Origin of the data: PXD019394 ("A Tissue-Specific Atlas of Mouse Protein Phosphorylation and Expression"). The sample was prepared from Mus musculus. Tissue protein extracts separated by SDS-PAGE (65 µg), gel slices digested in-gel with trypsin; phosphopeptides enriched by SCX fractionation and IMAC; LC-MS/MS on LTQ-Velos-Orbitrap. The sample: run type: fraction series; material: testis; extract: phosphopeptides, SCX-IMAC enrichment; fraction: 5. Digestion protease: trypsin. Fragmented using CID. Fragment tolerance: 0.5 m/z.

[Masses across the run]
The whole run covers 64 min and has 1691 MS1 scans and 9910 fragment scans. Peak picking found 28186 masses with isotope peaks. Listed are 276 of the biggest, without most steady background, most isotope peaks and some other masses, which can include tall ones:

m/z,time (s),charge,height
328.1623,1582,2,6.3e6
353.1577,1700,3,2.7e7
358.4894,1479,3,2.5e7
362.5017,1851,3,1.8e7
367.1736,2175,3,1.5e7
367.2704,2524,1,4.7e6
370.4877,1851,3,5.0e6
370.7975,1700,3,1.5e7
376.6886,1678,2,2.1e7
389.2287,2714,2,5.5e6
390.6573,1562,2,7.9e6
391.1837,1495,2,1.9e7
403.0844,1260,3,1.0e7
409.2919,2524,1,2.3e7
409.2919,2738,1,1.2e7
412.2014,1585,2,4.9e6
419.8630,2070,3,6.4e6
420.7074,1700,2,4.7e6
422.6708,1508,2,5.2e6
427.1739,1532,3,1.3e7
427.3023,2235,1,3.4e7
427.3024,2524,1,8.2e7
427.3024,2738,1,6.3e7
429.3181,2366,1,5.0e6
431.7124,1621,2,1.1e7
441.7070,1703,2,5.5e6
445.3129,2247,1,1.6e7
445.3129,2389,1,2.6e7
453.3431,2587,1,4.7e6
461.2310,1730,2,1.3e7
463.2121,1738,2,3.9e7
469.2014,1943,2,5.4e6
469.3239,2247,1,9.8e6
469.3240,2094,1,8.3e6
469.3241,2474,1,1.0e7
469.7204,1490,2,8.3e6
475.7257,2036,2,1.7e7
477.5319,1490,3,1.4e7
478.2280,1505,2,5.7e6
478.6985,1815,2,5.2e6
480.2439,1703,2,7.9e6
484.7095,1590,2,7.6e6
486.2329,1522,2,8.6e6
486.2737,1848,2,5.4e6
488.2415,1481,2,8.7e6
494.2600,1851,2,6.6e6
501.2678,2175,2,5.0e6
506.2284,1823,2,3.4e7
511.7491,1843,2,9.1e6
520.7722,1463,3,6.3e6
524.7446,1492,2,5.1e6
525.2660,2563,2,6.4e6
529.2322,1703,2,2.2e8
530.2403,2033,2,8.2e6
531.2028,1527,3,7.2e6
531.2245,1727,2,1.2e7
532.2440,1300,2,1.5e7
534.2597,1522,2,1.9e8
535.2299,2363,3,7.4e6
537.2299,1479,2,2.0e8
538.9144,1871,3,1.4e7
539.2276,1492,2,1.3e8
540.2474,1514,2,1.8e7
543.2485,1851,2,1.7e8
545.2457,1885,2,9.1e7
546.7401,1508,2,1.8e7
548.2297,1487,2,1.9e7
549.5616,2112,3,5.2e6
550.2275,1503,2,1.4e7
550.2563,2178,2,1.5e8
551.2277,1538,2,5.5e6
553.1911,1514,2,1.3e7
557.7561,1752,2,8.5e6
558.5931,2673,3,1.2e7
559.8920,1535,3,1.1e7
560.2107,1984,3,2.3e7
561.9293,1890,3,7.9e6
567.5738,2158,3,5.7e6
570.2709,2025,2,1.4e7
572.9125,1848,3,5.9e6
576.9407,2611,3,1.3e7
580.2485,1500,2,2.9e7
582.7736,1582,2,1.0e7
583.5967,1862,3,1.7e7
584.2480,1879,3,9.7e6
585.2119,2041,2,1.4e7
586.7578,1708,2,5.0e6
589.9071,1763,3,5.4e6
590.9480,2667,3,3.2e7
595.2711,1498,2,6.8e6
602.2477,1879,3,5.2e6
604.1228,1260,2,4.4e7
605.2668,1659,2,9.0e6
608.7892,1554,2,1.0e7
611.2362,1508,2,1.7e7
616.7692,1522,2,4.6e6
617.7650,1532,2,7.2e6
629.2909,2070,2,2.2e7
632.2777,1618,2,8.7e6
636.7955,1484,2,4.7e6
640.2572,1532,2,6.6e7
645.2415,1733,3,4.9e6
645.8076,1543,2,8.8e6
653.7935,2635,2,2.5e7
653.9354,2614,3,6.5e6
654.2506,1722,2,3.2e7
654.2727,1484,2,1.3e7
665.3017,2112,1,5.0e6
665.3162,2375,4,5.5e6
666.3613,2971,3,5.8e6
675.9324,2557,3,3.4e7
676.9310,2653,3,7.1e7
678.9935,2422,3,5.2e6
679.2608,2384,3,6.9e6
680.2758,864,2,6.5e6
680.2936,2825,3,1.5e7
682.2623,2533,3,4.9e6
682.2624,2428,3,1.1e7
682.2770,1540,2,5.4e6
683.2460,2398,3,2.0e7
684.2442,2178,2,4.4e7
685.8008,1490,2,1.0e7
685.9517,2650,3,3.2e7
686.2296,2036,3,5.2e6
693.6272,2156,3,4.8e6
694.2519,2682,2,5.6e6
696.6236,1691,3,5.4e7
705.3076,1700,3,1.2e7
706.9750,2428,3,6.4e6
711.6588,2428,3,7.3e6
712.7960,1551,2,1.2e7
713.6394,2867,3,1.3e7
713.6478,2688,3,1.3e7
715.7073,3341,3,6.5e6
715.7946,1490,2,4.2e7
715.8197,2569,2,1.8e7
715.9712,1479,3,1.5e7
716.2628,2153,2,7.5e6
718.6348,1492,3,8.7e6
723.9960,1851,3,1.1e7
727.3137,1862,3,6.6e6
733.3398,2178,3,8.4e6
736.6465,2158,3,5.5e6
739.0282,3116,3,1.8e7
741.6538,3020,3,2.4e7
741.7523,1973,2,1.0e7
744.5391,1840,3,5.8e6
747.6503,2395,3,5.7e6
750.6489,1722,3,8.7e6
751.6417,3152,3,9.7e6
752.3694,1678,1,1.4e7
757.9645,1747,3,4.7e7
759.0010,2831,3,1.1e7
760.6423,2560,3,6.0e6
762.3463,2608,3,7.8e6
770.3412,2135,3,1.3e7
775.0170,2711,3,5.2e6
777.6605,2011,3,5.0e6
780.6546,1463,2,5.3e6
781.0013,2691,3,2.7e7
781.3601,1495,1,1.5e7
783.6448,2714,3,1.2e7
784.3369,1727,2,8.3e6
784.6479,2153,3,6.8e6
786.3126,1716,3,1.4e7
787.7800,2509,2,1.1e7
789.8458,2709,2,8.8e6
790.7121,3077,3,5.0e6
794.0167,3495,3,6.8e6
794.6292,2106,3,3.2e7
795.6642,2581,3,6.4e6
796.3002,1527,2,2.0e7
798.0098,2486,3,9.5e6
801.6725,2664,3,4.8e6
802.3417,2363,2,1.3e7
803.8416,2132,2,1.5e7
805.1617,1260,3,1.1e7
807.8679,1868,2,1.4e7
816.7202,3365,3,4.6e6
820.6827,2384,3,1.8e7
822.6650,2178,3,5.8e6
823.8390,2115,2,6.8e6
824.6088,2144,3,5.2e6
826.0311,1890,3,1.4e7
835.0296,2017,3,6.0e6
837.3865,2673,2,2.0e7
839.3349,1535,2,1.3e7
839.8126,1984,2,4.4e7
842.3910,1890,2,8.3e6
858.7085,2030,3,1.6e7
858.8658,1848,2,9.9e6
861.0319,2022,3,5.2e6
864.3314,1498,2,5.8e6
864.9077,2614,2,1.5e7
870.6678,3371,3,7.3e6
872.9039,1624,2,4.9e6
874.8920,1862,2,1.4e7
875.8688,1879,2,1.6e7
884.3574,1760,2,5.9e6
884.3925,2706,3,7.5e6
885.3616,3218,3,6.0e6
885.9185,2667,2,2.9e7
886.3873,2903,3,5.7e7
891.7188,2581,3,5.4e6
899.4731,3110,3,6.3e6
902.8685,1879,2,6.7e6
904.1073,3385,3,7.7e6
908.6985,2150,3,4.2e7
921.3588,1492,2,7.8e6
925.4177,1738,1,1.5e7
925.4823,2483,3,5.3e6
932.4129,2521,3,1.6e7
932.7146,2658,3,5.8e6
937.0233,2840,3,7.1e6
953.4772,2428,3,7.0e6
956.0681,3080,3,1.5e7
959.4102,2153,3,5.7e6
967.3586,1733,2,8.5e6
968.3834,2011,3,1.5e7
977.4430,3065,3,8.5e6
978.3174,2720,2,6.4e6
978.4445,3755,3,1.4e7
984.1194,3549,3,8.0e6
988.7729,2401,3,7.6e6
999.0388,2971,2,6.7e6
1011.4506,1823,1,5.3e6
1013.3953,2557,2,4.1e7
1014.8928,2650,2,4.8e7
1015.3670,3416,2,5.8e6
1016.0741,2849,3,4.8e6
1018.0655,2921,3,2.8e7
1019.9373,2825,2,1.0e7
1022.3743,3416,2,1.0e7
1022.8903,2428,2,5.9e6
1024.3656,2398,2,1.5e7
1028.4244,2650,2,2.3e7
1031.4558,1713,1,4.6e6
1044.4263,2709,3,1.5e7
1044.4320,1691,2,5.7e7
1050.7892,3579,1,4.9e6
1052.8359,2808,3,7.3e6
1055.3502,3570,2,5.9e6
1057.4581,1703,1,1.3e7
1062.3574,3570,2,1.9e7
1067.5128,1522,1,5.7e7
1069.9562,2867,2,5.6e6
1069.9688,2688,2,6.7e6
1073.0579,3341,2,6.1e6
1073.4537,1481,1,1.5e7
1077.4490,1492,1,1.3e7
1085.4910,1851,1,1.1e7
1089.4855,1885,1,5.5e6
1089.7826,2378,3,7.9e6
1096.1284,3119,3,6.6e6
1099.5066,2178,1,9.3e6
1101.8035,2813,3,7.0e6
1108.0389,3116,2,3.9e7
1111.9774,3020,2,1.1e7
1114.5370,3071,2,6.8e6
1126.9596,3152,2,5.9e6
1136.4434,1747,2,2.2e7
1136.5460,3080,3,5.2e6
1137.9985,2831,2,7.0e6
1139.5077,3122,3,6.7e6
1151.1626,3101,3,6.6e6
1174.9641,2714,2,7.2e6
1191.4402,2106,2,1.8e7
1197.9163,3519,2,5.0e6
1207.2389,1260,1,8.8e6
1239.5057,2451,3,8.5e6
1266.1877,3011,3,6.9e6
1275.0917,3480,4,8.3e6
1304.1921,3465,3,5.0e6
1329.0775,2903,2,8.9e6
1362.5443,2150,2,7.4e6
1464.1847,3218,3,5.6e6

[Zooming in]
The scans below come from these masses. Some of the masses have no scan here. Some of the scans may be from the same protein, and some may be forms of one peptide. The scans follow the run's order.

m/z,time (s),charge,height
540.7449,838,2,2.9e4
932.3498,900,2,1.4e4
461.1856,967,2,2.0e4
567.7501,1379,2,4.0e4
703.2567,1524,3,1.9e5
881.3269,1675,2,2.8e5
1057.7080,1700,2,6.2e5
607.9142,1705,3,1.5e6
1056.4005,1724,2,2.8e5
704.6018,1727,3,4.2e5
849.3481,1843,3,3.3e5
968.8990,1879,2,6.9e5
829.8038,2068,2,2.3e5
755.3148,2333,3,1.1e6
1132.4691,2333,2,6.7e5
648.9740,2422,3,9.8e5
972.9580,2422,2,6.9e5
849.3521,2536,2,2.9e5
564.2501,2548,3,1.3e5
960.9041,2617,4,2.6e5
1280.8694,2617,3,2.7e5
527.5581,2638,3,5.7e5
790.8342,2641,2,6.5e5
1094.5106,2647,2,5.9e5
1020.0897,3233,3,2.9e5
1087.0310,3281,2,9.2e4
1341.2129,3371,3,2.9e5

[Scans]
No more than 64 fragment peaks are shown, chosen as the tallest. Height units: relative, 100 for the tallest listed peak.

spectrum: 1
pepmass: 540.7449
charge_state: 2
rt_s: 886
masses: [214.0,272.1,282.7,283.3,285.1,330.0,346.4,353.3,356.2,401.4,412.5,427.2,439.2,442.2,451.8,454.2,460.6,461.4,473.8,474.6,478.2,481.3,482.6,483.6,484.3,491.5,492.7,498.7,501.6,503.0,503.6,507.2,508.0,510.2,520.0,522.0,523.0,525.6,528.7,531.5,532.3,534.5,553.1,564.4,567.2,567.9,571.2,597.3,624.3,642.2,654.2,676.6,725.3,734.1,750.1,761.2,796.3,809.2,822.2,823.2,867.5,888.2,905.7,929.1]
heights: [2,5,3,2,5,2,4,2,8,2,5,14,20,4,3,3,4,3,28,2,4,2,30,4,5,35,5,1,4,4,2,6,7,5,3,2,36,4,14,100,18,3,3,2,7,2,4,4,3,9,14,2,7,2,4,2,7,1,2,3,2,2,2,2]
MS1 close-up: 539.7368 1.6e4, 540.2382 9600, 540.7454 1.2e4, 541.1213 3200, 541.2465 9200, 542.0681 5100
Assignment: AAAAAAGSGT[Phospho]PR
ID confidence: 0.95
Peak annotations: {"272.1": "y(2)", "285.1": "b(4)", "356.2": "b(5)", "427.2": "b(6)", "484.3": "b(7)", "491.5": "prec-H3PO4^2+", "510.2": "y(4)", "531.5": "prec-H2O^2+", "553.1": "b(8)-H2O", "571.2": "b(8)", "597.3": "y(5)", "654.2": "y(6)", "725.3": "y(7)", "796.3": "y(8)"}

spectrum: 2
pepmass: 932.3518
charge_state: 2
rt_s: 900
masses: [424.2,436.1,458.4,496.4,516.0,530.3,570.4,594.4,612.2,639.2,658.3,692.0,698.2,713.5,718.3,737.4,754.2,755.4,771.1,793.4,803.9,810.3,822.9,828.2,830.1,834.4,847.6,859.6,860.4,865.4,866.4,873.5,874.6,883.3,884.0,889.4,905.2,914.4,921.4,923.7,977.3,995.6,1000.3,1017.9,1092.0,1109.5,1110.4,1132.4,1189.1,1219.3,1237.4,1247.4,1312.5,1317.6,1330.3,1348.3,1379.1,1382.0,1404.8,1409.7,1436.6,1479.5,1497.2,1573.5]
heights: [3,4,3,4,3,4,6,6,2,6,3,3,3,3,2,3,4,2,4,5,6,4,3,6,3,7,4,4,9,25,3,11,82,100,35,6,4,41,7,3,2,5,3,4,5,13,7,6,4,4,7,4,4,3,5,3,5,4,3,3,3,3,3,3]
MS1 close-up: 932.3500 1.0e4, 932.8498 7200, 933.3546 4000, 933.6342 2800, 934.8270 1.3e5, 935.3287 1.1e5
Assignment: SGGGGGSSGAGGGPS[Phospho]C[Carbamidomethyl]GTSSSR
ID confidence: 0.20
Also possible: SGGGGGSSGAGGGPSC[Carbamidomethyl]GTSS[Phospho]SR, probability 0.20; SGGGGGSSGAGGGPSC[Carbamidomethyl]GTSSS[Phospho]R, probability 0.20; SGGGGGSSGAGGGPSC[Carbamidomethyl]GTS[Phospho]SSR, probability 0.15
Peak annotations for the first candidate: {"436.1": "y(4)", "594.4": "y(6)", "860.4": "y(20)^2+", "883.3": "prec-H3PO4^2+", "921.4": "y(8)", "977.3": "y(10)-H3PO4", "1000.3": "y(9)-H2O", "1132.4": "y(11)", "1317.6": "y(14)"}

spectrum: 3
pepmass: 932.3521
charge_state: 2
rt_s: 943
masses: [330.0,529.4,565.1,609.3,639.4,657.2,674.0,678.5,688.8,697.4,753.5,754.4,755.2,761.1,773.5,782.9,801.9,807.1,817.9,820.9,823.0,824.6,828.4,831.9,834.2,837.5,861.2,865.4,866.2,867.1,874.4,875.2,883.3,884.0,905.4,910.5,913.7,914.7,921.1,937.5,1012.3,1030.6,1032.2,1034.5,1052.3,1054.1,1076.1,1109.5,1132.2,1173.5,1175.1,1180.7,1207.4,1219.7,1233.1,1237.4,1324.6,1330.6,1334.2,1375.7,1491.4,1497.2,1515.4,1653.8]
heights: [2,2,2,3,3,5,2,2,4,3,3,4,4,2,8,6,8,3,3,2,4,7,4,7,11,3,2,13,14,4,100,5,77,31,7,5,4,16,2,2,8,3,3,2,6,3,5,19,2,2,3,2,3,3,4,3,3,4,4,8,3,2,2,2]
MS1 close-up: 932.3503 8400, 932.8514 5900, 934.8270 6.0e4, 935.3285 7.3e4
Assignment: SGGGGGS[Phospho]SGAGGGPSC[Carbamidomethyl]GTSSSR
ID confidence: 0.70
Also possible: SGGGGGSS[Phospho]GAGGGPSC[Carbamidomethyl]GTSSSR, probability 0.20; S[Phospho]GGGGGSSGAGGGPSC[Carbamidomethyl]GTSSSR, probability 0.05
Peak annotations for the first candidate: {"529.4": "b(8)-H3PO4", "609.3": "b(8)-H2O", "657.2": "b(10)-H3PO4", "697.4": "y(16)-H3PO4^2+", "754.4": "y(7)", "782.9": "y(19)-H3PO4^2+", "828.4": "b(13)-H3PO4", "831.9": "y(19)^2+", "883.3": "prec-H3PO4^2+", "1012.3": "b(15)-H3PO4", "1034.5": "y(11)-H2O", "1109.5": "y(12)", "1237.4": "y(14)", "1324.6": "y(15)", "1330.6": "b(18)-H3PO4", "1491.4": "y(16)", "1515.4": "b(19)"}

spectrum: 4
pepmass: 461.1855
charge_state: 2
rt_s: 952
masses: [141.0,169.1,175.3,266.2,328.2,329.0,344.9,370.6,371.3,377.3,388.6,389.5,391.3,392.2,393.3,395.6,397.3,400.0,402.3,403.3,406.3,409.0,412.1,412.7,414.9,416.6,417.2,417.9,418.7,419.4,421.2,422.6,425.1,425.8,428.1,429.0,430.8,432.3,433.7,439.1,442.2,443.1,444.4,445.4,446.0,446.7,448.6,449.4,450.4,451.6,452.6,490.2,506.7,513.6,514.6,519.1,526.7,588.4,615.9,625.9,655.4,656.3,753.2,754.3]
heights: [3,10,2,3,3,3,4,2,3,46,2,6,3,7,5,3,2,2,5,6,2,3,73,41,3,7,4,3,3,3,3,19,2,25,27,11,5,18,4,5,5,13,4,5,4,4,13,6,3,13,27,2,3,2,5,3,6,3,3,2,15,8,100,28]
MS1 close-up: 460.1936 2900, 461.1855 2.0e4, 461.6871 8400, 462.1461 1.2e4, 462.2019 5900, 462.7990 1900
Assignment: APPS[Phospho]GC[Carbamidomethyl]PR
ID confidence: 0.55
Peak annotations: {"141.0": "a(2)", "169.1": "b(2)", "266.2": "b(3)", "377.3": "y(6)^2+", "392.2": "b(5)-H3PO4", "412.1": "prec-H3PO4^2+", "425.8": "y(7)^2+", "432.3": "y(3)", "490.2": "b(5)", "655.4": "y(6)-H3PO4", "753.2": "y(6)", "754.3": "y(6) M+1"}

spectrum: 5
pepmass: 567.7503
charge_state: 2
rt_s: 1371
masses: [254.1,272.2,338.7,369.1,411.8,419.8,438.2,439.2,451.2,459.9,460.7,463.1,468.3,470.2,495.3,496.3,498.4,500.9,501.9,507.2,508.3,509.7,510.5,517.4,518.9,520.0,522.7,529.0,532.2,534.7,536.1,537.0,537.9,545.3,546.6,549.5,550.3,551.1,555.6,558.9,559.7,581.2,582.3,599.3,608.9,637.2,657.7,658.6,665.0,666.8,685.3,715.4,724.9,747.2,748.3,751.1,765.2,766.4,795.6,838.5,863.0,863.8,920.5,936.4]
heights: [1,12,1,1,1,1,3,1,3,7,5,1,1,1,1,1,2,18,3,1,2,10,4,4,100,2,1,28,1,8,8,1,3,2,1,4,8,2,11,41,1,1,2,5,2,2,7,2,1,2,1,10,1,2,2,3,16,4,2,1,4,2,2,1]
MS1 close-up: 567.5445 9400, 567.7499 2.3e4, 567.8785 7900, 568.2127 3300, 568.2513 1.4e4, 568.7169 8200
Assignment: TPGNQTPS[Phospho]PR
ID confidence: 0.99
Peak annotations: {"272.2": "y(2)", "438.2": "y(4)-H3PO4", "517.4": "y(9)^2+", "518.9": "prec-H3PO4^2+", "536.1": "y(4)", "537.0": "y(4) M+1", "558.9": "prec-H2O^2+", "599.3": "b(6)", "637.2": "y(5)", "748.3": "y(6)-NH3", "765.2": "y(6) or b(8)-H3PO4", "863.0": "b(8)"}

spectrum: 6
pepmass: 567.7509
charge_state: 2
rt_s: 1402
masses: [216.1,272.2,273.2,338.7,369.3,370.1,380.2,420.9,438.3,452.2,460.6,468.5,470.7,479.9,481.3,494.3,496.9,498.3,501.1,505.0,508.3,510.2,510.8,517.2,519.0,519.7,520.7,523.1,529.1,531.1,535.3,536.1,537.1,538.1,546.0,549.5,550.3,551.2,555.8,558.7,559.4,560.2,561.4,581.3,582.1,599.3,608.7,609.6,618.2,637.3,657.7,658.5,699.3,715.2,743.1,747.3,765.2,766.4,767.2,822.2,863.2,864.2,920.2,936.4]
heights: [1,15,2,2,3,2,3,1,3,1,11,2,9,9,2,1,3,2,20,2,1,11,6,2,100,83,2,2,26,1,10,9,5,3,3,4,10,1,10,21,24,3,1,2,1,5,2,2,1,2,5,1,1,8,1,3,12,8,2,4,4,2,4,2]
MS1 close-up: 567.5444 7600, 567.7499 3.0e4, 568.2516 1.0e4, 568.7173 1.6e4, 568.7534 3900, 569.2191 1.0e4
The same precursor as scan 5. Shared peaks include scan 5's b(8), y(2) and y(4).
Assignment: TPGNQTPS[Phospho]PR
ID confidence: 0.98
Peak annotations: {"272.2": "y(2)", "370.1": "b(4)", "438.3": "y(4)-H3PO4", "519.0": "prec-H3PO4^2+", "536.1": "y(4)", "558.7": "prec-H2O^2+", "559.4": "prec-NH3^2+", "747.3": "y(6)-H2O", "765.2": "y(6) or b(8)-H3PO4", "863.2": "b(8)", "864.2": "b(8) M+1"}

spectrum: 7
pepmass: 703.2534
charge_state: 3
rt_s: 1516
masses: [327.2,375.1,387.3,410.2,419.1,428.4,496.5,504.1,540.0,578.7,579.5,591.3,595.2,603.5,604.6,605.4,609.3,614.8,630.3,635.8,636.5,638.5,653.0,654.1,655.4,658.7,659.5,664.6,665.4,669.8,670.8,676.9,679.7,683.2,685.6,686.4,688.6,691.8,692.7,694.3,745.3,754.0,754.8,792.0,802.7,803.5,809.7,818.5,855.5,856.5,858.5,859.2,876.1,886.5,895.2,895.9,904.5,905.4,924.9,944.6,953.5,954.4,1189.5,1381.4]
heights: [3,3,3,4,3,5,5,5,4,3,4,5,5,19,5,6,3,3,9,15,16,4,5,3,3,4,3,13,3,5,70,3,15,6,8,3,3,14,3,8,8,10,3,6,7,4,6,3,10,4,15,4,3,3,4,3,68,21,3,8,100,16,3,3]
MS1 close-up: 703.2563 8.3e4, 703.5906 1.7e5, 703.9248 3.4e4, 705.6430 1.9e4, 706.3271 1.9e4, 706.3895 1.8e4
Assignment: AMGDEDSDES[Phospho]GGGS[Phospho]PKPSPK
ID confidence: 0.60
Also possible: AMGDEDS[Phospho]DESGGGS[Phospho]PKPSPK, probability 0.20; AMGDEDSDESGGGS[Phospho]PKPS[Phospho]PK, probability 0.10
Peak annotations for the first candidate: {"375.1": "b(4)", "428.4": "y(4)", "496.5": "y(10)^2+", "504.1": "b(5)", "603.5": "y(18)-H3PO4^3+", "653.0": "y(13)-H3PO4^2+", "670.8": "prec-H3PO4^3+", "745.3": "y(14)^2+", "754.0": "y(15)-H3PO4^2+", "792.0": "b(16)-H3PO4^2+", "818.5": "y(16)-H3PO4^2+", "858.5": "y(16)-H2O^2+", "876.1": "y(17)-H3PO4^2+", "904.5": "y(18)-H3PO4^2+", "924.9": "y(17)^2+", "953.5": "y(18)^2+", "1189.5": "y(12)-H3PO4"}

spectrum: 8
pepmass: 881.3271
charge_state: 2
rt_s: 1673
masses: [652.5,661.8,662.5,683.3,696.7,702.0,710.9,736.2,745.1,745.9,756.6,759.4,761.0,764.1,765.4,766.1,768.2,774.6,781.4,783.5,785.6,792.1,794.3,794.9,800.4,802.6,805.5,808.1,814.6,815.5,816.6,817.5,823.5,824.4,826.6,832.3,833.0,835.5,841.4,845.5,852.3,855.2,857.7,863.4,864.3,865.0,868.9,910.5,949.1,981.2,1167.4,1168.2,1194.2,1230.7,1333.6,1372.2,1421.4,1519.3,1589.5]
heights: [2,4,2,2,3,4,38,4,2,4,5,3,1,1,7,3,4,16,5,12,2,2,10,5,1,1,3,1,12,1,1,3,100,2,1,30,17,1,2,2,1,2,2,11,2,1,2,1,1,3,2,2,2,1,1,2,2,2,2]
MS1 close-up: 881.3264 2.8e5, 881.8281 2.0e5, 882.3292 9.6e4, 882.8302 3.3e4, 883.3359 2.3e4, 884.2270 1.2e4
Assignment: SSS[Phospho]PRGEASS[Phospho]LNGESH
ID confidence: 0.65
Also possible: SSS[Phospho]PRGEASSLNGES[Phospho]H, probability 0.25; SSS[Phospho]PRGEAS[Phospho]SLNGESH, probability 0.05
Peak annotations for the first candidate: {"661.8": "y(13)-H3PO4^2+", "683.3": "b(7)-H3PO4", "702.0": "y(13)-H2O^2+", "710.9": "y(13)^2+", "781.4": "b(7)", "794.3": "y(14)^2+", "805.5": "y(7)-H2O", "823.5": "y(7)", "824.4": "y(7) M+1", "832.3": "prec-H3PO4^2+", "841.4": "b(9)-H3PO4", "1421.4": "b(14)-H3PO4"}

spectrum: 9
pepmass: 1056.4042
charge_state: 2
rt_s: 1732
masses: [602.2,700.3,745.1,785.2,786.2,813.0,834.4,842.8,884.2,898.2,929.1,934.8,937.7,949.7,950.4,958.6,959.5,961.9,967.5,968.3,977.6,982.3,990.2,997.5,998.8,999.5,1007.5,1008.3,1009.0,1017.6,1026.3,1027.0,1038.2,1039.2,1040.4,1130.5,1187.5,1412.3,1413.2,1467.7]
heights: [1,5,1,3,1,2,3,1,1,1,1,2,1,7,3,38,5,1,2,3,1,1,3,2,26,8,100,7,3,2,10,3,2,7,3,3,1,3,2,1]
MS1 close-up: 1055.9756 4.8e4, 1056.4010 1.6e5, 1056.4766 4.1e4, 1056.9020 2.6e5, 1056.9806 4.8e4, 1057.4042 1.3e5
Assignment: SLEDSNSQRLS[Phospho]DS[Phospho]DNER
ID confidence: 0.85
Peak annotations: {"602.2": "y(5)-H3PO4", "700.3": "y(5)", "785.2": "y(13)-H3PO4^2+", "834.4": "y(13)^2+", "997.5": "y(8)-H3PO4", "999.5": "b(9)-H2O", "1007.5": "prec-H3PO4^2+", "1130.5": "b(10)"}

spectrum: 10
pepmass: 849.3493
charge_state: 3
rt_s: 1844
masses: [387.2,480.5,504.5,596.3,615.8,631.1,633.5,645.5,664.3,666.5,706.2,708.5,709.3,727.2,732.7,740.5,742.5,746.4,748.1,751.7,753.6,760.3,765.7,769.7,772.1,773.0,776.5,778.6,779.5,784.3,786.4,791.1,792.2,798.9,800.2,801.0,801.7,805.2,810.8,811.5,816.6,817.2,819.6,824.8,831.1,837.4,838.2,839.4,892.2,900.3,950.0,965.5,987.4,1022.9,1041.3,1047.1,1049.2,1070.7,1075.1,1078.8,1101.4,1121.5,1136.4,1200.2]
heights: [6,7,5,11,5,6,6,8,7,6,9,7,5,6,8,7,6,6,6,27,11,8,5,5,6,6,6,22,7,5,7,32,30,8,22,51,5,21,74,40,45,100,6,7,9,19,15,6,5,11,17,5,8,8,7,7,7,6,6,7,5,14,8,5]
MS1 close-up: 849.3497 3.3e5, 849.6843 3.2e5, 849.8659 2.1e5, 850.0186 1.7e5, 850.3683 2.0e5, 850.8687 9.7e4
Assignment: FSSQQASTKQS[Phospho]NAS[Phospho]SDVEVEEK
ID confidence: 0.40
Also possible: FSSQQASTKQS[Phospho]NASS[Phospho]DVEVEEK, probability 0.35; FSSQQASTKQSNAS[Phospho]S[Phospho]DVEVEEK, probability 0.15
Peak annotations for the first candidate: {"387.2": "y(3)-H2O", "727.2": "y(12)^2+", "791.1": "y(13)^2+", "801.7": "b(15)-H3PO4^2+", "816.6": "prec-H3PO4^3+", "837.4": "b(8)", "900.3": "y(16)-H3PO4^2+", "965.5": "b(9)", "1101.4": "y(9)", "1136.4": "b(20)^2+"}

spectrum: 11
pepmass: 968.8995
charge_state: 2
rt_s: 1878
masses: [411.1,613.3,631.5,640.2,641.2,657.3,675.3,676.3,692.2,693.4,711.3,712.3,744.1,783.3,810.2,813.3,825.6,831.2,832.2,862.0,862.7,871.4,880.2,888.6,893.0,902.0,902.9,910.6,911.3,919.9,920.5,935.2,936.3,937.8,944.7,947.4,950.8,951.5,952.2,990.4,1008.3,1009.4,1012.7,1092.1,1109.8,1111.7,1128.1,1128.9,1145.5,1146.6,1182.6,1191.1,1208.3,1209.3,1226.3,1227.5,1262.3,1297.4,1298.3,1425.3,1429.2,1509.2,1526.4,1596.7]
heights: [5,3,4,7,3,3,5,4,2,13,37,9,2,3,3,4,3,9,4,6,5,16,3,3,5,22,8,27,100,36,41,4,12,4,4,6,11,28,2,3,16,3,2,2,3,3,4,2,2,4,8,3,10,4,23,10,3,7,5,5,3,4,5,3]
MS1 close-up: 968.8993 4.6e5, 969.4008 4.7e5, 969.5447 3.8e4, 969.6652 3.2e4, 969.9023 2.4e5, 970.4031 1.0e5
Assignment: AAMHTYSS[Phospho]PTVATQS[Phospho]PK
ID confidence: 0.65
Also possible: AAMHTYSS[Phospho]PTVAT[Phospho]QSPK, probability 0.20; AAMHTYS[Phospho]SPTVATQS[Phospho]PK, probability 0.10
Peak annotations for the first candidate: {"613.3": "y(6)-H3PO4", "640.2": "y(5)", "641.2": "y(5) M+1", "657.3": "b(6)-H2O", "675.3": "b(6)", "693.4": "y(6)-H2O", "711.3": "y(6)", "744.1": "b(7)-H2O", "783.3": "y(14)-H3PO4^2+", "810.2": "y(7)", "813.3": "y(8)-H3PO4", "831.2": "b(8)-H3PO4", "832.2": "b(8)-H3PO4 M+1", "910.6": "y(9)-H3PO4", "911.3": "y(8)", "919.9": "prec-H3PO4^2+", "990.4": "y(9)-H2O", "1008.3": "y(9) or b(9)-H2O", "1208.3": "b(11)-H2O", "1209.3": "b(11)-H2O M+1", "1226.3": "b(11)", "1227.5": "b(11) M+1", "1297.4": "b(12)", "1298.3": "b(12) M+1"}

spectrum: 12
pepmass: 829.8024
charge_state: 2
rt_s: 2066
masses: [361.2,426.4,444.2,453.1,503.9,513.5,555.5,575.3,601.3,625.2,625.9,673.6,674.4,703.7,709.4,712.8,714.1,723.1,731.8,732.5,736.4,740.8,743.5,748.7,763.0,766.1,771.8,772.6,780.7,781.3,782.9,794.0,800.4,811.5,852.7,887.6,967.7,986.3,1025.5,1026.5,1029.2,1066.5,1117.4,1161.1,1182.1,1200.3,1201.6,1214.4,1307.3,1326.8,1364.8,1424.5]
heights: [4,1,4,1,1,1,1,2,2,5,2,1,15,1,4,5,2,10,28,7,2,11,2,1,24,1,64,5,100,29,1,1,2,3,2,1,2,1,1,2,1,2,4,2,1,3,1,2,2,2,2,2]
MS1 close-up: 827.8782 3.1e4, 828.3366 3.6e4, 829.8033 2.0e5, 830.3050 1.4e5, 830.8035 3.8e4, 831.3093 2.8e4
Assignment: GSS[Phospho]FQS[Phospho]GRDDTWR
ID confidence: 0.35
Also possible: GSS[Phospho]FQSGRDDT[Phospho]WR, probability 0.25; GS[Phospho]SFQSGRDDT[Phospho]WR, probability 0.15; GS[Phospho]SFQS[Phospho]GRDDTWR, probability 0.10
Peak annotations for the first candidate: {"625.2": "y(10)-H3PO4^2+", "674.4": "y(10)^2+ or y(5)-H2O", "780.7": "prec-H3PO4^2+"}

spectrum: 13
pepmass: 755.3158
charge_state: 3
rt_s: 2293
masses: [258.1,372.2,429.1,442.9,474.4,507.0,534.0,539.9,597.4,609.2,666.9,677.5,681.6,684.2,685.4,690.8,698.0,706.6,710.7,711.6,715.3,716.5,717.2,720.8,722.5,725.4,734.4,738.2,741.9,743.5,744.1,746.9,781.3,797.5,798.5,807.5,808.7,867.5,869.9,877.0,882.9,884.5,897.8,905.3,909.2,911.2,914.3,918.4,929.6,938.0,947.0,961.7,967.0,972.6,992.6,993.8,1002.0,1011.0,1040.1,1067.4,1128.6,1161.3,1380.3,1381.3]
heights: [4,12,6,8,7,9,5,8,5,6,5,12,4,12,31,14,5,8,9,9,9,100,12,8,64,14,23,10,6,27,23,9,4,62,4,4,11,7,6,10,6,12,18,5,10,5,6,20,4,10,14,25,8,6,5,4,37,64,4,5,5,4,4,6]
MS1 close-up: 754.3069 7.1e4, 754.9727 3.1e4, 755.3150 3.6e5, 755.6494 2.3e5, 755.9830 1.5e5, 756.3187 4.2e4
Assignment: RLS[Phospho]GDS[Phospho]EEMSQSPTGLGQPK
ID confidence: 0.90
Also possible: RLS[Phospho]GDSEEMS[Phospho]QSPTGLGQPK, probability 0.05
Peak annotations for the first candidate: {"372.2": "y(3)", "429.1": "y(4)", "442.9": "y(9)^2+", "507.0": "y(10)^2+", "609.2": "b(5)", "685.4": "b(12)-H3PO4^2+", "690.8": "b(11)^2+", "722.5": "prec-H3PO4^3+", "725.4": "b(12)-H2O^2+", "734.4": "b(12)^2+", "797.5": "y(8)", "798.5": "y(8) M+1", "807.5": "b(7)-H3PO4", "867.5": "y(9)-NH3", "877.0": "y(16)-H2O^2+", "884.5": "y(9)", "897.8": "b(17)-H3PO4^2+", "905.3": "b(7)", "914.3": "y(17)^2+", "918.4": "b(16)^2+", "938.0": "b(17)-H2O^2+", "947.0": "b(17)^2+", "961.7": "b(18)-H3PO4^2+", "1002.0": "b(18)-H2O^2+", "1011.0": "b(18)^2+", "1067.4": "b(9)-H3PO4", "1380.3": "b(11)"}

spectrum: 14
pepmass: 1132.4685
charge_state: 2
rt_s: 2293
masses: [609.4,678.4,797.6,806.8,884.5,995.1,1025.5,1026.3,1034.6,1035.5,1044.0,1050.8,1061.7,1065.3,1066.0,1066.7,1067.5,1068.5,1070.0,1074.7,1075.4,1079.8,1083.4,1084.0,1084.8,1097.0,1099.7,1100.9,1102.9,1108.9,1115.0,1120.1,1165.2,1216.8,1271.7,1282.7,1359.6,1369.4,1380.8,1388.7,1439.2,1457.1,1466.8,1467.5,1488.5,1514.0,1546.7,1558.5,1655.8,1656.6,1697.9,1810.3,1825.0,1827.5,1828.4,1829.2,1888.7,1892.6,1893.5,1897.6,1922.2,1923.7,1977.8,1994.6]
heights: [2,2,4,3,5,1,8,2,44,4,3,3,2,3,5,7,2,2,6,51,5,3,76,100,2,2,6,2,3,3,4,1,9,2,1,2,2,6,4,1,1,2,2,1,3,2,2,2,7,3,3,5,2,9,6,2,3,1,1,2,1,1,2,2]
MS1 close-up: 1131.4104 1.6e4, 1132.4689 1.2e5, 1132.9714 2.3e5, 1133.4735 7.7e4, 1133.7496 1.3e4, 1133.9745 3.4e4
The same neutral mass as scan 13, in a different charge state and at about the same time. Recurring here: that scan's b(11), y(8) and y(9).
Assignment: RLS[Phospho]GDS[Phospho]EEMSQSPTGLGQPK
ID confidence: 0.99
Peak annotations: {"678.4": "b(6)-H3PO4", "797.6": "y(8)", "884.5": "y(9)", "1034.6": "b(8)", "1035.5": "b(8) M+1", "1067.5": "b(9)-H3PO4", "1083.4": "prec-H3PO4^2+", "1099.7": "y(11)", "1165.2": "b(9)", "1282.7": "b(11)-H3PO4", "1369.4": "b(12)-H3PO4", "1380.8": "b(11)", "1466.8": "b(13)-H3PO4", "1655.8": "y(15)", "1827.5": "y(17)", "1828.4": "y(17) M+1", "1977.8": "y(18)-NH3"}

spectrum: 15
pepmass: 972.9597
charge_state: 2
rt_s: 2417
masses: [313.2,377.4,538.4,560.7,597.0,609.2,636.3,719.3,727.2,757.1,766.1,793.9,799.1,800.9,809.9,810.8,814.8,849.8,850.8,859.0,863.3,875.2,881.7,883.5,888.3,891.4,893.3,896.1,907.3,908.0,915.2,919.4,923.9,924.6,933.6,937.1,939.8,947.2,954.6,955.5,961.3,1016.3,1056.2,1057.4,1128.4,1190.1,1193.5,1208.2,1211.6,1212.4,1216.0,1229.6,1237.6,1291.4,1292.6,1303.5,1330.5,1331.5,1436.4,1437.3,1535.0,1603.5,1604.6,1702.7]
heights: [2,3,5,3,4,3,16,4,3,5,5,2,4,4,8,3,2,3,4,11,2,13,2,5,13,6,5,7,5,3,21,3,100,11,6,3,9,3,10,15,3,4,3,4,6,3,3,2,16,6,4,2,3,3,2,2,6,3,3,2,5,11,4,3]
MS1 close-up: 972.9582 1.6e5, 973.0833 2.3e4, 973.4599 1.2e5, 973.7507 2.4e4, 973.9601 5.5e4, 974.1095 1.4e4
Assignment: LDSVTVNSLKAT[Phospho]PQS[Phospho]PK
ID confidence: 0.98
Peak annotations: {"313.2": "y(3)-H3PO4", "538.4": "y(5)-H3PO4", "636.3": "y(5)", "719.3": "y(6)-H3PO4", "859.0": "y(15)^2+", "888.3": "y(7)", "923.9": "prec-H3PO4^2+", "1057.4": "b(10)", "1211.6": "b(12)-H3PO4", "1212.4": "b(12)-H3PO4 M+1", "1330.5": "y(11)", "1603.5": "b(15)-H3PO4", "1604.6": "b(15)-H3PO4 M+1"}

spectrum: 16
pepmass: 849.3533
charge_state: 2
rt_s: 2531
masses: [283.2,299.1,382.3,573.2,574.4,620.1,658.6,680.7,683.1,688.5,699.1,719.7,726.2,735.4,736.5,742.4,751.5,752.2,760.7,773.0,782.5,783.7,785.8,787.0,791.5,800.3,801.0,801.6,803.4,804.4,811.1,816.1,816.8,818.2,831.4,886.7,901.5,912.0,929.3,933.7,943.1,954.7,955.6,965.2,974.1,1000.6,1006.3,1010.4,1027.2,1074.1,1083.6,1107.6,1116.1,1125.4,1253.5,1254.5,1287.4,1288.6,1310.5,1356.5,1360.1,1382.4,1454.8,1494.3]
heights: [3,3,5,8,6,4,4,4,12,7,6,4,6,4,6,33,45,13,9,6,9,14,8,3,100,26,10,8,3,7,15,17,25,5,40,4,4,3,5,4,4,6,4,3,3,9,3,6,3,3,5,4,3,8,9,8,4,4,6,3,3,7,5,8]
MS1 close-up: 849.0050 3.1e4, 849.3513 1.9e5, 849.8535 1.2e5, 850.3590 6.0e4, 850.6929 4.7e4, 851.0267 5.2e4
Assignment: RSS[Phospho]SST[Phospho]MLDGAGALGK
ID confidence: 0.15
Also possible: RSS[Phospho]SS[Phospho]TMLDGAGALGK, probability 0.15; RSSSS[Phospho]T[Phospho]MLDGAGALGK, probability 0.15; RSSS[Phospho]ST[Phospho]MLDGAGALGK, probability 0.10
Peak annotations for the first candidate: {"573.2": "y(7)", "688.5": "y(8)", "800.3": "prec-H3PO4^2+", "1010.4": "b(8)", "1027.2": "b(9)-H3PO4", "1125.4": "b(9)", "1253.5": "b(11)", "1254.5": "b(11) M+1", "1310.5": "b(12)", "1356.5": "y(14)-H3PO4", "1494.3": "b(14)"}

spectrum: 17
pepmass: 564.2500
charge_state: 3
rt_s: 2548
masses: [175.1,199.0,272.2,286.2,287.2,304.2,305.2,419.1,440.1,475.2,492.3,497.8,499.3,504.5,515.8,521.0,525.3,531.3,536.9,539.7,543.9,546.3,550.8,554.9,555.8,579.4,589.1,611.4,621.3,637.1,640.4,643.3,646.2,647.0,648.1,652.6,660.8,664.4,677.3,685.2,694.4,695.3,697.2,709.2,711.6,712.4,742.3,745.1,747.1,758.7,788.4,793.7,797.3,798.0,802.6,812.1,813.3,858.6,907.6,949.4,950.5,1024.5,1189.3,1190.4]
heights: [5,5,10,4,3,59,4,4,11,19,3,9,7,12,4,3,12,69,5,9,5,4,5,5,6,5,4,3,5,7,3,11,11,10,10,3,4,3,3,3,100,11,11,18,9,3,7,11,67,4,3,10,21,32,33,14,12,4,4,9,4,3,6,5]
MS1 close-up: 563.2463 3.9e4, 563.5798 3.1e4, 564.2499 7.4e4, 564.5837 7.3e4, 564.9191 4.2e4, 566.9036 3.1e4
Assignment: PTAEMLVHDYDDER
ID confidence: 0.99
Peak annotations: {"175.1": "y(1)", "199.0": "b(2)", "304.2": "y(2)", "419.1": "y(3)", "440.1": "b(8)^2+", "475.2": "y(7)^2+", "497.8": "b(9)^2+", "579.4": "b(10)^2+", "643.3": "b(6)", "694.4": "b(12)^2+", "697.2": "y(5)", "711.6": "y(11)^2+", "742.3": "b(7)", "747.1": "y(12)^2+", "758.7": "b(13)^2+", "797.3": "y(13)^2+", "812.1": "y(6)", "949.4": "y(7)", "950.5": "y(7) M+1"}

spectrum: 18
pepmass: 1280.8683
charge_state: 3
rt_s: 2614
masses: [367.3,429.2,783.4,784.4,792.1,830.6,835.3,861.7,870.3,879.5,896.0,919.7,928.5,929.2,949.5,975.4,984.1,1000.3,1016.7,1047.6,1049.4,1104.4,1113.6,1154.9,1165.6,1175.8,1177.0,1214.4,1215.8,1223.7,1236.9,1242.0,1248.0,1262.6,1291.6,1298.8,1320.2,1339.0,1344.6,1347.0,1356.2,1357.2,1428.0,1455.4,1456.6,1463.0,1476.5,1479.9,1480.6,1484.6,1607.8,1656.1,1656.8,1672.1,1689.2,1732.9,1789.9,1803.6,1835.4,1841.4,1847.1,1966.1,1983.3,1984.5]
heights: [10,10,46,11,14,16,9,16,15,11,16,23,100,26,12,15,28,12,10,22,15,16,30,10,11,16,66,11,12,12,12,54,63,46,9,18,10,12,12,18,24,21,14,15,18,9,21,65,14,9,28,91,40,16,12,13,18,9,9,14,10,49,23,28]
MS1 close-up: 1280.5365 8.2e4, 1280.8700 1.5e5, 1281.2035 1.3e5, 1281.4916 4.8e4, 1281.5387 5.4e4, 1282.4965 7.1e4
Assignment: QAISEPDEEQLEDEELQPC[Carbamidomethyl]QN[Deamidated]KT[Phospho]PS[Phospho]PPC[Carbamidomethyl]PANK with an M+1 precursor
ID confidence: 0.60
Also possible: QAISEPDEEQLEDEELQPC[Carbamidomethyl]Q[Deamidated]NKT[Phospho]PS[Phospho]PPC[Carbamidomethyl]PANK with an M+1 precursor, probability 0.15; QAISEPDEEQLEDEELQ[Deamidated]PC[Carbamidomethyl]QNKT[Phospho]PS[Phospho]PPC[Carbamidomethyl]PANK with an M+1 precursor, probability 0.10
Peak annotations for the first candidate: {"429.2": "y(4)", "783.4": "y(7)", "784.4": "y(7) M+1", "870.3": "b(8)", "928.5": "b(16)^2+", "949.5": "y(9)-H3PO4", "1000.3": "y(17)-H3PO4^2+", "1047.6": "y(9)", "1049.4": "y(17)^2+", "1104.4": "y(27)^3+", "1113.6": "y(18)^2+", "1214.4": "y(30)^3+", "1248.0": "prec-H3PO4^3+", "1291.6": "y(21)-H2O^2+", "1356.2": "y(11)", "1456.6": "a(13)", "1476.5": "y(24)-H2O^2+", "1479.9": "b(25)-H3PO4^2+", "1484.6": "b(13)", "1607.8": "y(26)^2+", "1656.1": "y(27)^2+", "1847.1": "b(31)^2+ or y(31)-H2O^2+"}

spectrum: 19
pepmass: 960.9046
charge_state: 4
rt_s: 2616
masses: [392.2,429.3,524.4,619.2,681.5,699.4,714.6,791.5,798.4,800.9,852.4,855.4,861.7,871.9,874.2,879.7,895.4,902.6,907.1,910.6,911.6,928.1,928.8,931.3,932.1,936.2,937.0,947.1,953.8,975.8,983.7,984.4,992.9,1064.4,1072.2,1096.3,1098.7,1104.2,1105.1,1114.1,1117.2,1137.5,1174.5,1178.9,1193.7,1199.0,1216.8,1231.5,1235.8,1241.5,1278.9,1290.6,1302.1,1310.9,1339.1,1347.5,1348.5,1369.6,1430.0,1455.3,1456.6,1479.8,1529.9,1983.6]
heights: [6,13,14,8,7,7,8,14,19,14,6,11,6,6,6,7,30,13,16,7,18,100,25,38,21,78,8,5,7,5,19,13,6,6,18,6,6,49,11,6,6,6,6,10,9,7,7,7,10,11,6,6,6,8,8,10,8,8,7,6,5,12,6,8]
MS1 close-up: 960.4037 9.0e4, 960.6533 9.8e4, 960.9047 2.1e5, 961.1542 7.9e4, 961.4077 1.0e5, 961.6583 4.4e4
Assignment: QAISEPDEEQLEDEELQPC[Carbamidomethyl]QN[Deamidated]KT[Phospho]PS[Phospho]PPC[Carbamidomethyl]PANK with an M+1 precursor
ID confidence: 0.35
Also possible: QAISEPDEEQLEDEELQPC[Carbamidomethyl]QNKT[Phospho]PS[Phospho]PPC[Carbamidomethyl]PANK with an M+2 precursor, probability 0.10; QAISEPDEEQLEDEELQPC[Carbamidomethyl]Q[Deamidated]NKT[Phospho]PS[Phospho]PPC[Carbamidomethyl]PANK with an M+1 precursor, probability 0.10; Q[Deamidated]AISEPDEEQLEDEELQPC[Carbamidomethyl]QNKT[Phospho]PS[Phospho]PPC[Carbamidomethyl]PANK with an M+1 precursor, probability 0.05
Peak annotations for the first candidate: {"392.2": "y(7)^2+", "429.3": "y(4)", "524.4": "y(9)^2+", "879.7": "y(15)-H3PO4^2+", "928.1": "b(16)^2+", "936.2": "prec-H3PO4^4+", "983.7": "b(17)-H2O^2+ or y(16)-H2O^2+", "1072.2": "y(26)^3+ or y(27)-H3PO4^3+", "1114.1": "y(18)^2+", "1178.9": "y(19)^2+", "1235.8": "y(20)^2+", "1369.6": "b(12)", "1456.6": "a(13)"}

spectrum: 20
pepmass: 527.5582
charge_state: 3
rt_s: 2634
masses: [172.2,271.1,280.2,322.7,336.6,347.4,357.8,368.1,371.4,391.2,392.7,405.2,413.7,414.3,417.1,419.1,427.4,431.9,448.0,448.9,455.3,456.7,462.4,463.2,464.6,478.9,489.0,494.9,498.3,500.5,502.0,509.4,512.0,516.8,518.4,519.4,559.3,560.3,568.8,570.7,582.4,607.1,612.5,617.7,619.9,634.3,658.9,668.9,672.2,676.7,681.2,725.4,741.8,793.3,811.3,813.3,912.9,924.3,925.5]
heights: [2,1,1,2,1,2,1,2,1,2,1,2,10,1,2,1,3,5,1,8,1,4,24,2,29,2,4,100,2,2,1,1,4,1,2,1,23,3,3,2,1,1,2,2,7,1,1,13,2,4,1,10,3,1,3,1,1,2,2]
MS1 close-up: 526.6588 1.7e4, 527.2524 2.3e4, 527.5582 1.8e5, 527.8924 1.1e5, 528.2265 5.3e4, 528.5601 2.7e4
Assignment: MLRT[Phospho]C[Carbamidomethyl]S[Phospho]LPDLSK
ID confidence: 0.99
Peak annotations: {"322.7": "b(5)-H3PO4^2+", "413.7": "y(10)-H3PO4^3+", "462.4": "y(4)", "463.2": "y(4) M+1", "494.9": "prec-H3PO4^3+", "559.3": "y(5)", "568.8": "b(9)-H3PO4^2+", "619.9": "y(10)-H3PO4^2+", "668.9": "y(10)^2+ or b(11)-H3PO4^2+", "672.2": "y(6)", "725.4": "y(11)^2+", "811.3": "b(6)-H3PO4", "924.3": "b(7)-H3PO4"}

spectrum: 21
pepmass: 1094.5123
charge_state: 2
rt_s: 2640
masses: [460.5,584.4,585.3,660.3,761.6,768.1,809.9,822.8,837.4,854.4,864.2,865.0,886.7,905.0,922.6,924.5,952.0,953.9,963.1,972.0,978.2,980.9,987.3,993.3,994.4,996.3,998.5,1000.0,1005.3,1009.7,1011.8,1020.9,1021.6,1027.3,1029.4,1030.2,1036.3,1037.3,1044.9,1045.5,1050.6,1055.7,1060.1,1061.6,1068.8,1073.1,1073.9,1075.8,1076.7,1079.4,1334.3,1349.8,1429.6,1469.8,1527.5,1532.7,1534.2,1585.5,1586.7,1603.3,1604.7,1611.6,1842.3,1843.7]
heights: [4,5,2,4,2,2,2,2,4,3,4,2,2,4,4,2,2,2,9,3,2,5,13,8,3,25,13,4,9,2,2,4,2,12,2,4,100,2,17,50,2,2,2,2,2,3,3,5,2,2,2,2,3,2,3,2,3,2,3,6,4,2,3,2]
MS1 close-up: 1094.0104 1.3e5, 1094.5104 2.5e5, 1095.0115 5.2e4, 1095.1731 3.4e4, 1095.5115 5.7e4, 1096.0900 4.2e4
Assignment: GLQERPSS[Phospho]SS[Phospho]PQLTVDVVK with an M+1 precursor
ID confidence: 0.40
Also possible: GLQERPSSS[Phospho]S[Phospho]PQLTVDVVK with an M+1 precursor, probability 0.35; GLQERPS[Phospho]SSS[Phospho]PQLTVDVVK with an M+1 precursor, probability 0.20
Peak annotations for the first candidate: {"584.4": "b(5)", "585.3": "b(5) M+1", "660.3": "y(6)", "837.4": "b(8)-H3PO4", "924.5": "b(9)-H3PO4", "998.5": "y(9)", "1005.3": "b(9)-NH3", "1045.5": "prec-H3PO4^2+", "1429.6": "b(13)-H3PO4", "1527.5": "b(13)", "1585.5": "y(14)-H2O", "1586.7": "y(14)-NH3", "1611.6": "b(14)-NH3", "1843.7": "b(17)-H3PO4"}

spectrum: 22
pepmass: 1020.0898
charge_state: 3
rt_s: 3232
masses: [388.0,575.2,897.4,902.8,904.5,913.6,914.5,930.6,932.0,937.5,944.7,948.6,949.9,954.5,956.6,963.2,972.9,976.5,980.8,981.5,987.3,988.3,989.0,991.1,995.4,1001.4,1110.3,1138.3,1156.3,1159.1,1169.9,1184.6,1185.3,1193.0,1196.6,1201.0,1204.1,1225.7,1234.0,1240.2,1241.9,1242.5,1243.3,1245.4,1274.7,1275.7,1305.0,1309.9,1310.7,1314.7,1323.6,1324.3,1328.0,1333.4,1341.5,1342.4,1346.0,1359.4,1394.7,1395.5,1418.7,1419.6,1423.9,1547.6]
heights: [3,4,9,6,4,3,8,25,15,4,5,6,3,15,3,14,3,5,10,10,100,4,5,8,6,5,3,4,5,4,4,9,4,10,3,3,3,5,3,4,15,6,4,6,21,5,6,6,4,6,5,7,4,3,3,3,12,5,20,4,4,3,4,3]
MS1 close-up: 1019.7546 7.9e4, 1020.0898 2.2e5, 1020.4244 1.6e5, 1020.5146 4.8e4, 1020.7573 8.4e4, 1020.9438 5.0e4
Assignment: GLVAAYS[Phospho]GDS[Phospho]DNEEELVERLESEEEK with an M+1 precursor
ID confidence: 0.70
Also possible: GLVAAYSGDS[Phospho]DNEEELVERLES[Phospho]EEEK with an M+1 precursor, probability 0.10; GLVAAYS[Phospho]GDSDNEEELVERLES[Phospho]EEEK with an M+1 precursor, probability 0.05
Peak annotations for the first candidate: {"575.2": "b(6)", "914.5": "b(9)", "963.2": "y(24)^3+", "987.3": "prec-H3PO4^3+", "989.0": "y(16)^2+", "1169.9": "b(21)-H3PO4^2+", "1193.0": "y(20)-H3PO4^2+", "1196.6": "b(11)", "1241.9": "y(20)^2+", "1274.7": "y(21)-H3PO4^2+", "1323.6": "y(21)^2+", "1341.5": "b(13)-H3PO4", "1346.0": "y(23)-H3PO4^2+", "1394.7": "y(23)^2+"}

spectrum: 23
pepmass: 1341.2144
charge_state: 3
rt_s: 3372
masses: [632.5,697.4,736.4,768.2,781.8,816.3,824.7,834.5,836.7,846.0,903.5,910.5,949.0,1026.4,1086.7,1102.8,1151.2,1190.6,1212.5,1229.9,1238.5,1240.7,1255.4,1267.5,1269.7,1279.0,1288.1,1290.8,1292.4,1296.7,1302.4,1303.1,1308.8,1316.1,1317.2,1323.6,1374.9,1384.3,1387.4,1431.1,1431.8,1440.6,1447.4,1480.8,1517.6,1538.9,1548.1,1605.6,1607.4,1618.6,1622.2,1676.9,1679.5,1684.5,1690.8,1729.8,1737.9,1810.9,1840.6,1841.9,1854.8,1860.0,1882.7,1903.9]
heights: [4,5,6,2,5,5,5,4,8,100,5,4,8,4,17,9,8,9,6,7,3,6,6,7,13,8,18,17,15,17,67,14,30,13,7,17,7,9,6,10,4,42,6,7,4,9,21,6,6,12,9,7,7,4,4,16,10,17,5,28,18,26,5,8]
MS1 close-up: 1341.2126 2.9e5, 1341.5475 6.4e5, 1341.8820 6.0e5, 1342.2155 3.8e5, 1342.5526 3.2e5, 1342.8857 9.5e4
Assignment: [Acetyl]-AEASFGSSS[Phospho]PVGSLSSEDHDFDPTAEMLVHDYDDER
ID confidence: 0.50
Also possible: [Acetyl]-AEASFGSSSPVGSLSS[Phospho]EDHDFDPTAEMLVHDYDDER, probability 0.20; [Acetyl]-AEASFGSSSPVGSLS[Phospho]SEDHDFDPTAEMLVHDYDDER, probability 0.10
Peak annotations for the first candidate: {"697.4": "y(5)", "846.0": "y(14)^2+ or y(21)^3+", "903.5": "y(15)^2+", "1102.8": "y(18)^2+", "1292.4": "y(10) or b(25)-H2O^2+", "1303.1": "y(22)-H2O^2+", "1308.8": "prec-H3PO4^3+", "1431.1": "b(27)^2+", "1440.6": "y(25)^2+", "1538.9": "y(27)^2+", "1605.6": "b(30)^2+", "1622.2": "y(28)^2+", "1690.8": "y(14)", "1737.9": "y(31)^2+", "1810.9": "b(34)-H3PO4^2+", "1854.8": "y(33)^2+", "1860.0": "b(34)^2+"}

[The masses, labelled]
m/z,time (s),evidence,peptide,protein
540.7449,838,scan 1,AAAAAAGSGT[Phospho]PR,Pole4
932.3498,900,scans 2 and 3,SGGGGGS[Phospho]SGAGGGPSC[Carbamidomethyl]GTSSSR (site uncertain),Spcs2
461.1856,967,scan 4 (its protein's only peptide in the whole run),APPS[Phospho]GC[Carbamidomethyl]PR (uncertain),"Uncharacterized protein (Q8BPA5), if the peptide is right (rests on one peptide)"
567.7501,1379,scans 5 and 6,TPGNQTPS[Phospho]PR,Ddx20
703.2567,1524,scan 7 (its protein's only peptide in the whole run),AMGDEDSDES[Phospho]GGGS[Phospho]PKPSPK (site uncertain),Dlgap4 (rests on one peptide)
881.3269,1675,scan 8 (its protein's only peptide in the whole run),SSS[Phospho]PRGEASS[Phospho]LNGESH (site uncertain),Yaf2 (rests on one peptide)
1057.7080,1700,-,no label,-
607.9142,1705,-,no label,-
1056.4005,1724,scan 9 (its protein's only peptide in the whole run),SLEDSNSQRLS[Phospho]DS[Phospho]DNER,Tex16 (rests on one peptide)
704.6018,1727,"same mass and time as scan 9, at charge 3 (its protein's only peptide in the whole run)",SLEDSNSQRLS[Phospho]DS[Phospho]DNER,Tex16 (rests on one peptide)
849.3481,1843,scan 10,FSSQQASTKQS[Phospho]NAS[Phospho]SDVEVEEK (site uncertain),Psip1
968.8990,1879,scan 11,AAMHTYSS[Phospho]PTVATQS[Phospho]PK (site uncertain),Ddx20
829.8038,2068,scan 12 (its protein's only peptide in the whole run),GSS[Phospho]FQS[Phospho]GRDDTWR (site uncertain),Exoc2 (rests on one peptide)
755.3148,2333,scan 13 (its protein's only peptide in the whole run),RLS[Phospho]GDS[Phospho]EEMSQSPTGLGQPK (site uncertain),Baz2a (rests on one peptide)
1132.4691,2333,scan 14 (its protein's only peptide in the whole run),RLS[Phospho]GDS[Phospho]EEMSQSPTGLGQPK,Baz2a (rests on one peptide)
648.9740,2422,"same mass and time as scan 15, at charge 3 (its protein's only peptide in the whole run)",LDSVTVNSLKAT[Phospho]PQS[Phospho]PK,Incenp (rests on one peptide)
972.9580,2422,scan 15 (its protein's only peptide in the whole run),LDSVTVNSLKAT[Phospho]PQS[Phospho]PK,Incenp (rests on one peptide)
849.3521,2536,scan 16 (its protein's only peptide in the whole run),RSS[Phospho]SST[Phospho]MLDGAGALGK (only a guess),"Pitpnm2, if the peptide is right (rests on one peptide)"
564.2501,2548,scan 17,PTAEMLVHDYDDER,Mier3
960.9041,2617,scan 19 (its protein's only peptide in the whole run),QAISEPDEEQLEDEELQPC[Carbamidomethyl]QN[Deamidated]KT[Phospho]PS[Phospho]PPC[Carbamidomethyl]PANK with an M+1 precursor (only a guess),"Incenp, if the peptide is right (rests on one peptide)"
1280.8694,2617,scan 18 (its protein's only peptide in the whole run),QAISEPDEEQLEDEELQPC[Carbamidomethyl]QN[Deamidated]KT[Phospho]PS[Phospho]PPC[Carbamidomethyl]PANK with an M+1 precursor (uncertain),Incenp (rests on one peptide)
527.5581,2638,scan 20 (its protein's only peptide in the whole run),MLRT[Phospho]C[Carbamidomethyl]S[Phospho]LPDLSK,Nek1 (rests on one peptide)
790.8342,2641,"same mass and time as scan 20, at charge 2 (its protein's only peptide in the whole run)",MLRT[Phospho]C[Carbamidomethyl]S[Phospho]LPDLSK,Nek1 (rests on one peptide)
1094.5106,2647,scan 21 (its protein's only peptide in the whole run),GLQERPSS[Phospho]SS[Phospho]PQLTVDVVK with an M+1 precursor (site uncertain),Ccser2 (or a close relative) (rests on one peptide)
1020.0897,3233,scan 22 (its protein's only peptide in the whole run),GLVAAYS[Phospho]GDS[Phospho]DNEEELVERLESEEEK with an M+1 precursor (site uncertain),Rbm5 (rests on one peptide)
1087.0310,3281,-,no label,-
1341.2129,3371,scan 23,[Acetyl]-AEASFGSSS[Phospho]PVGSLSSEDHDFDPTAEMLVHDYDDER (only a guess),"Mier3, if the peptide is right"

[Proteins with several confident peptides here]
- Scans 5, 6 and 11: 2 peptides of Probable ATP-dependent RNA helicase DDX20 (Ddx20, Q9JJY4). These scans cover residues 458-474 and 489-498 of its 825 residues.
- Scans 15 and 18: 2 peptides of Inner centromere protein (Incenp, Q9WU62). These scans cover residues 204-220 and 430-461 of its 880 residues. Scan 19 may belong here too.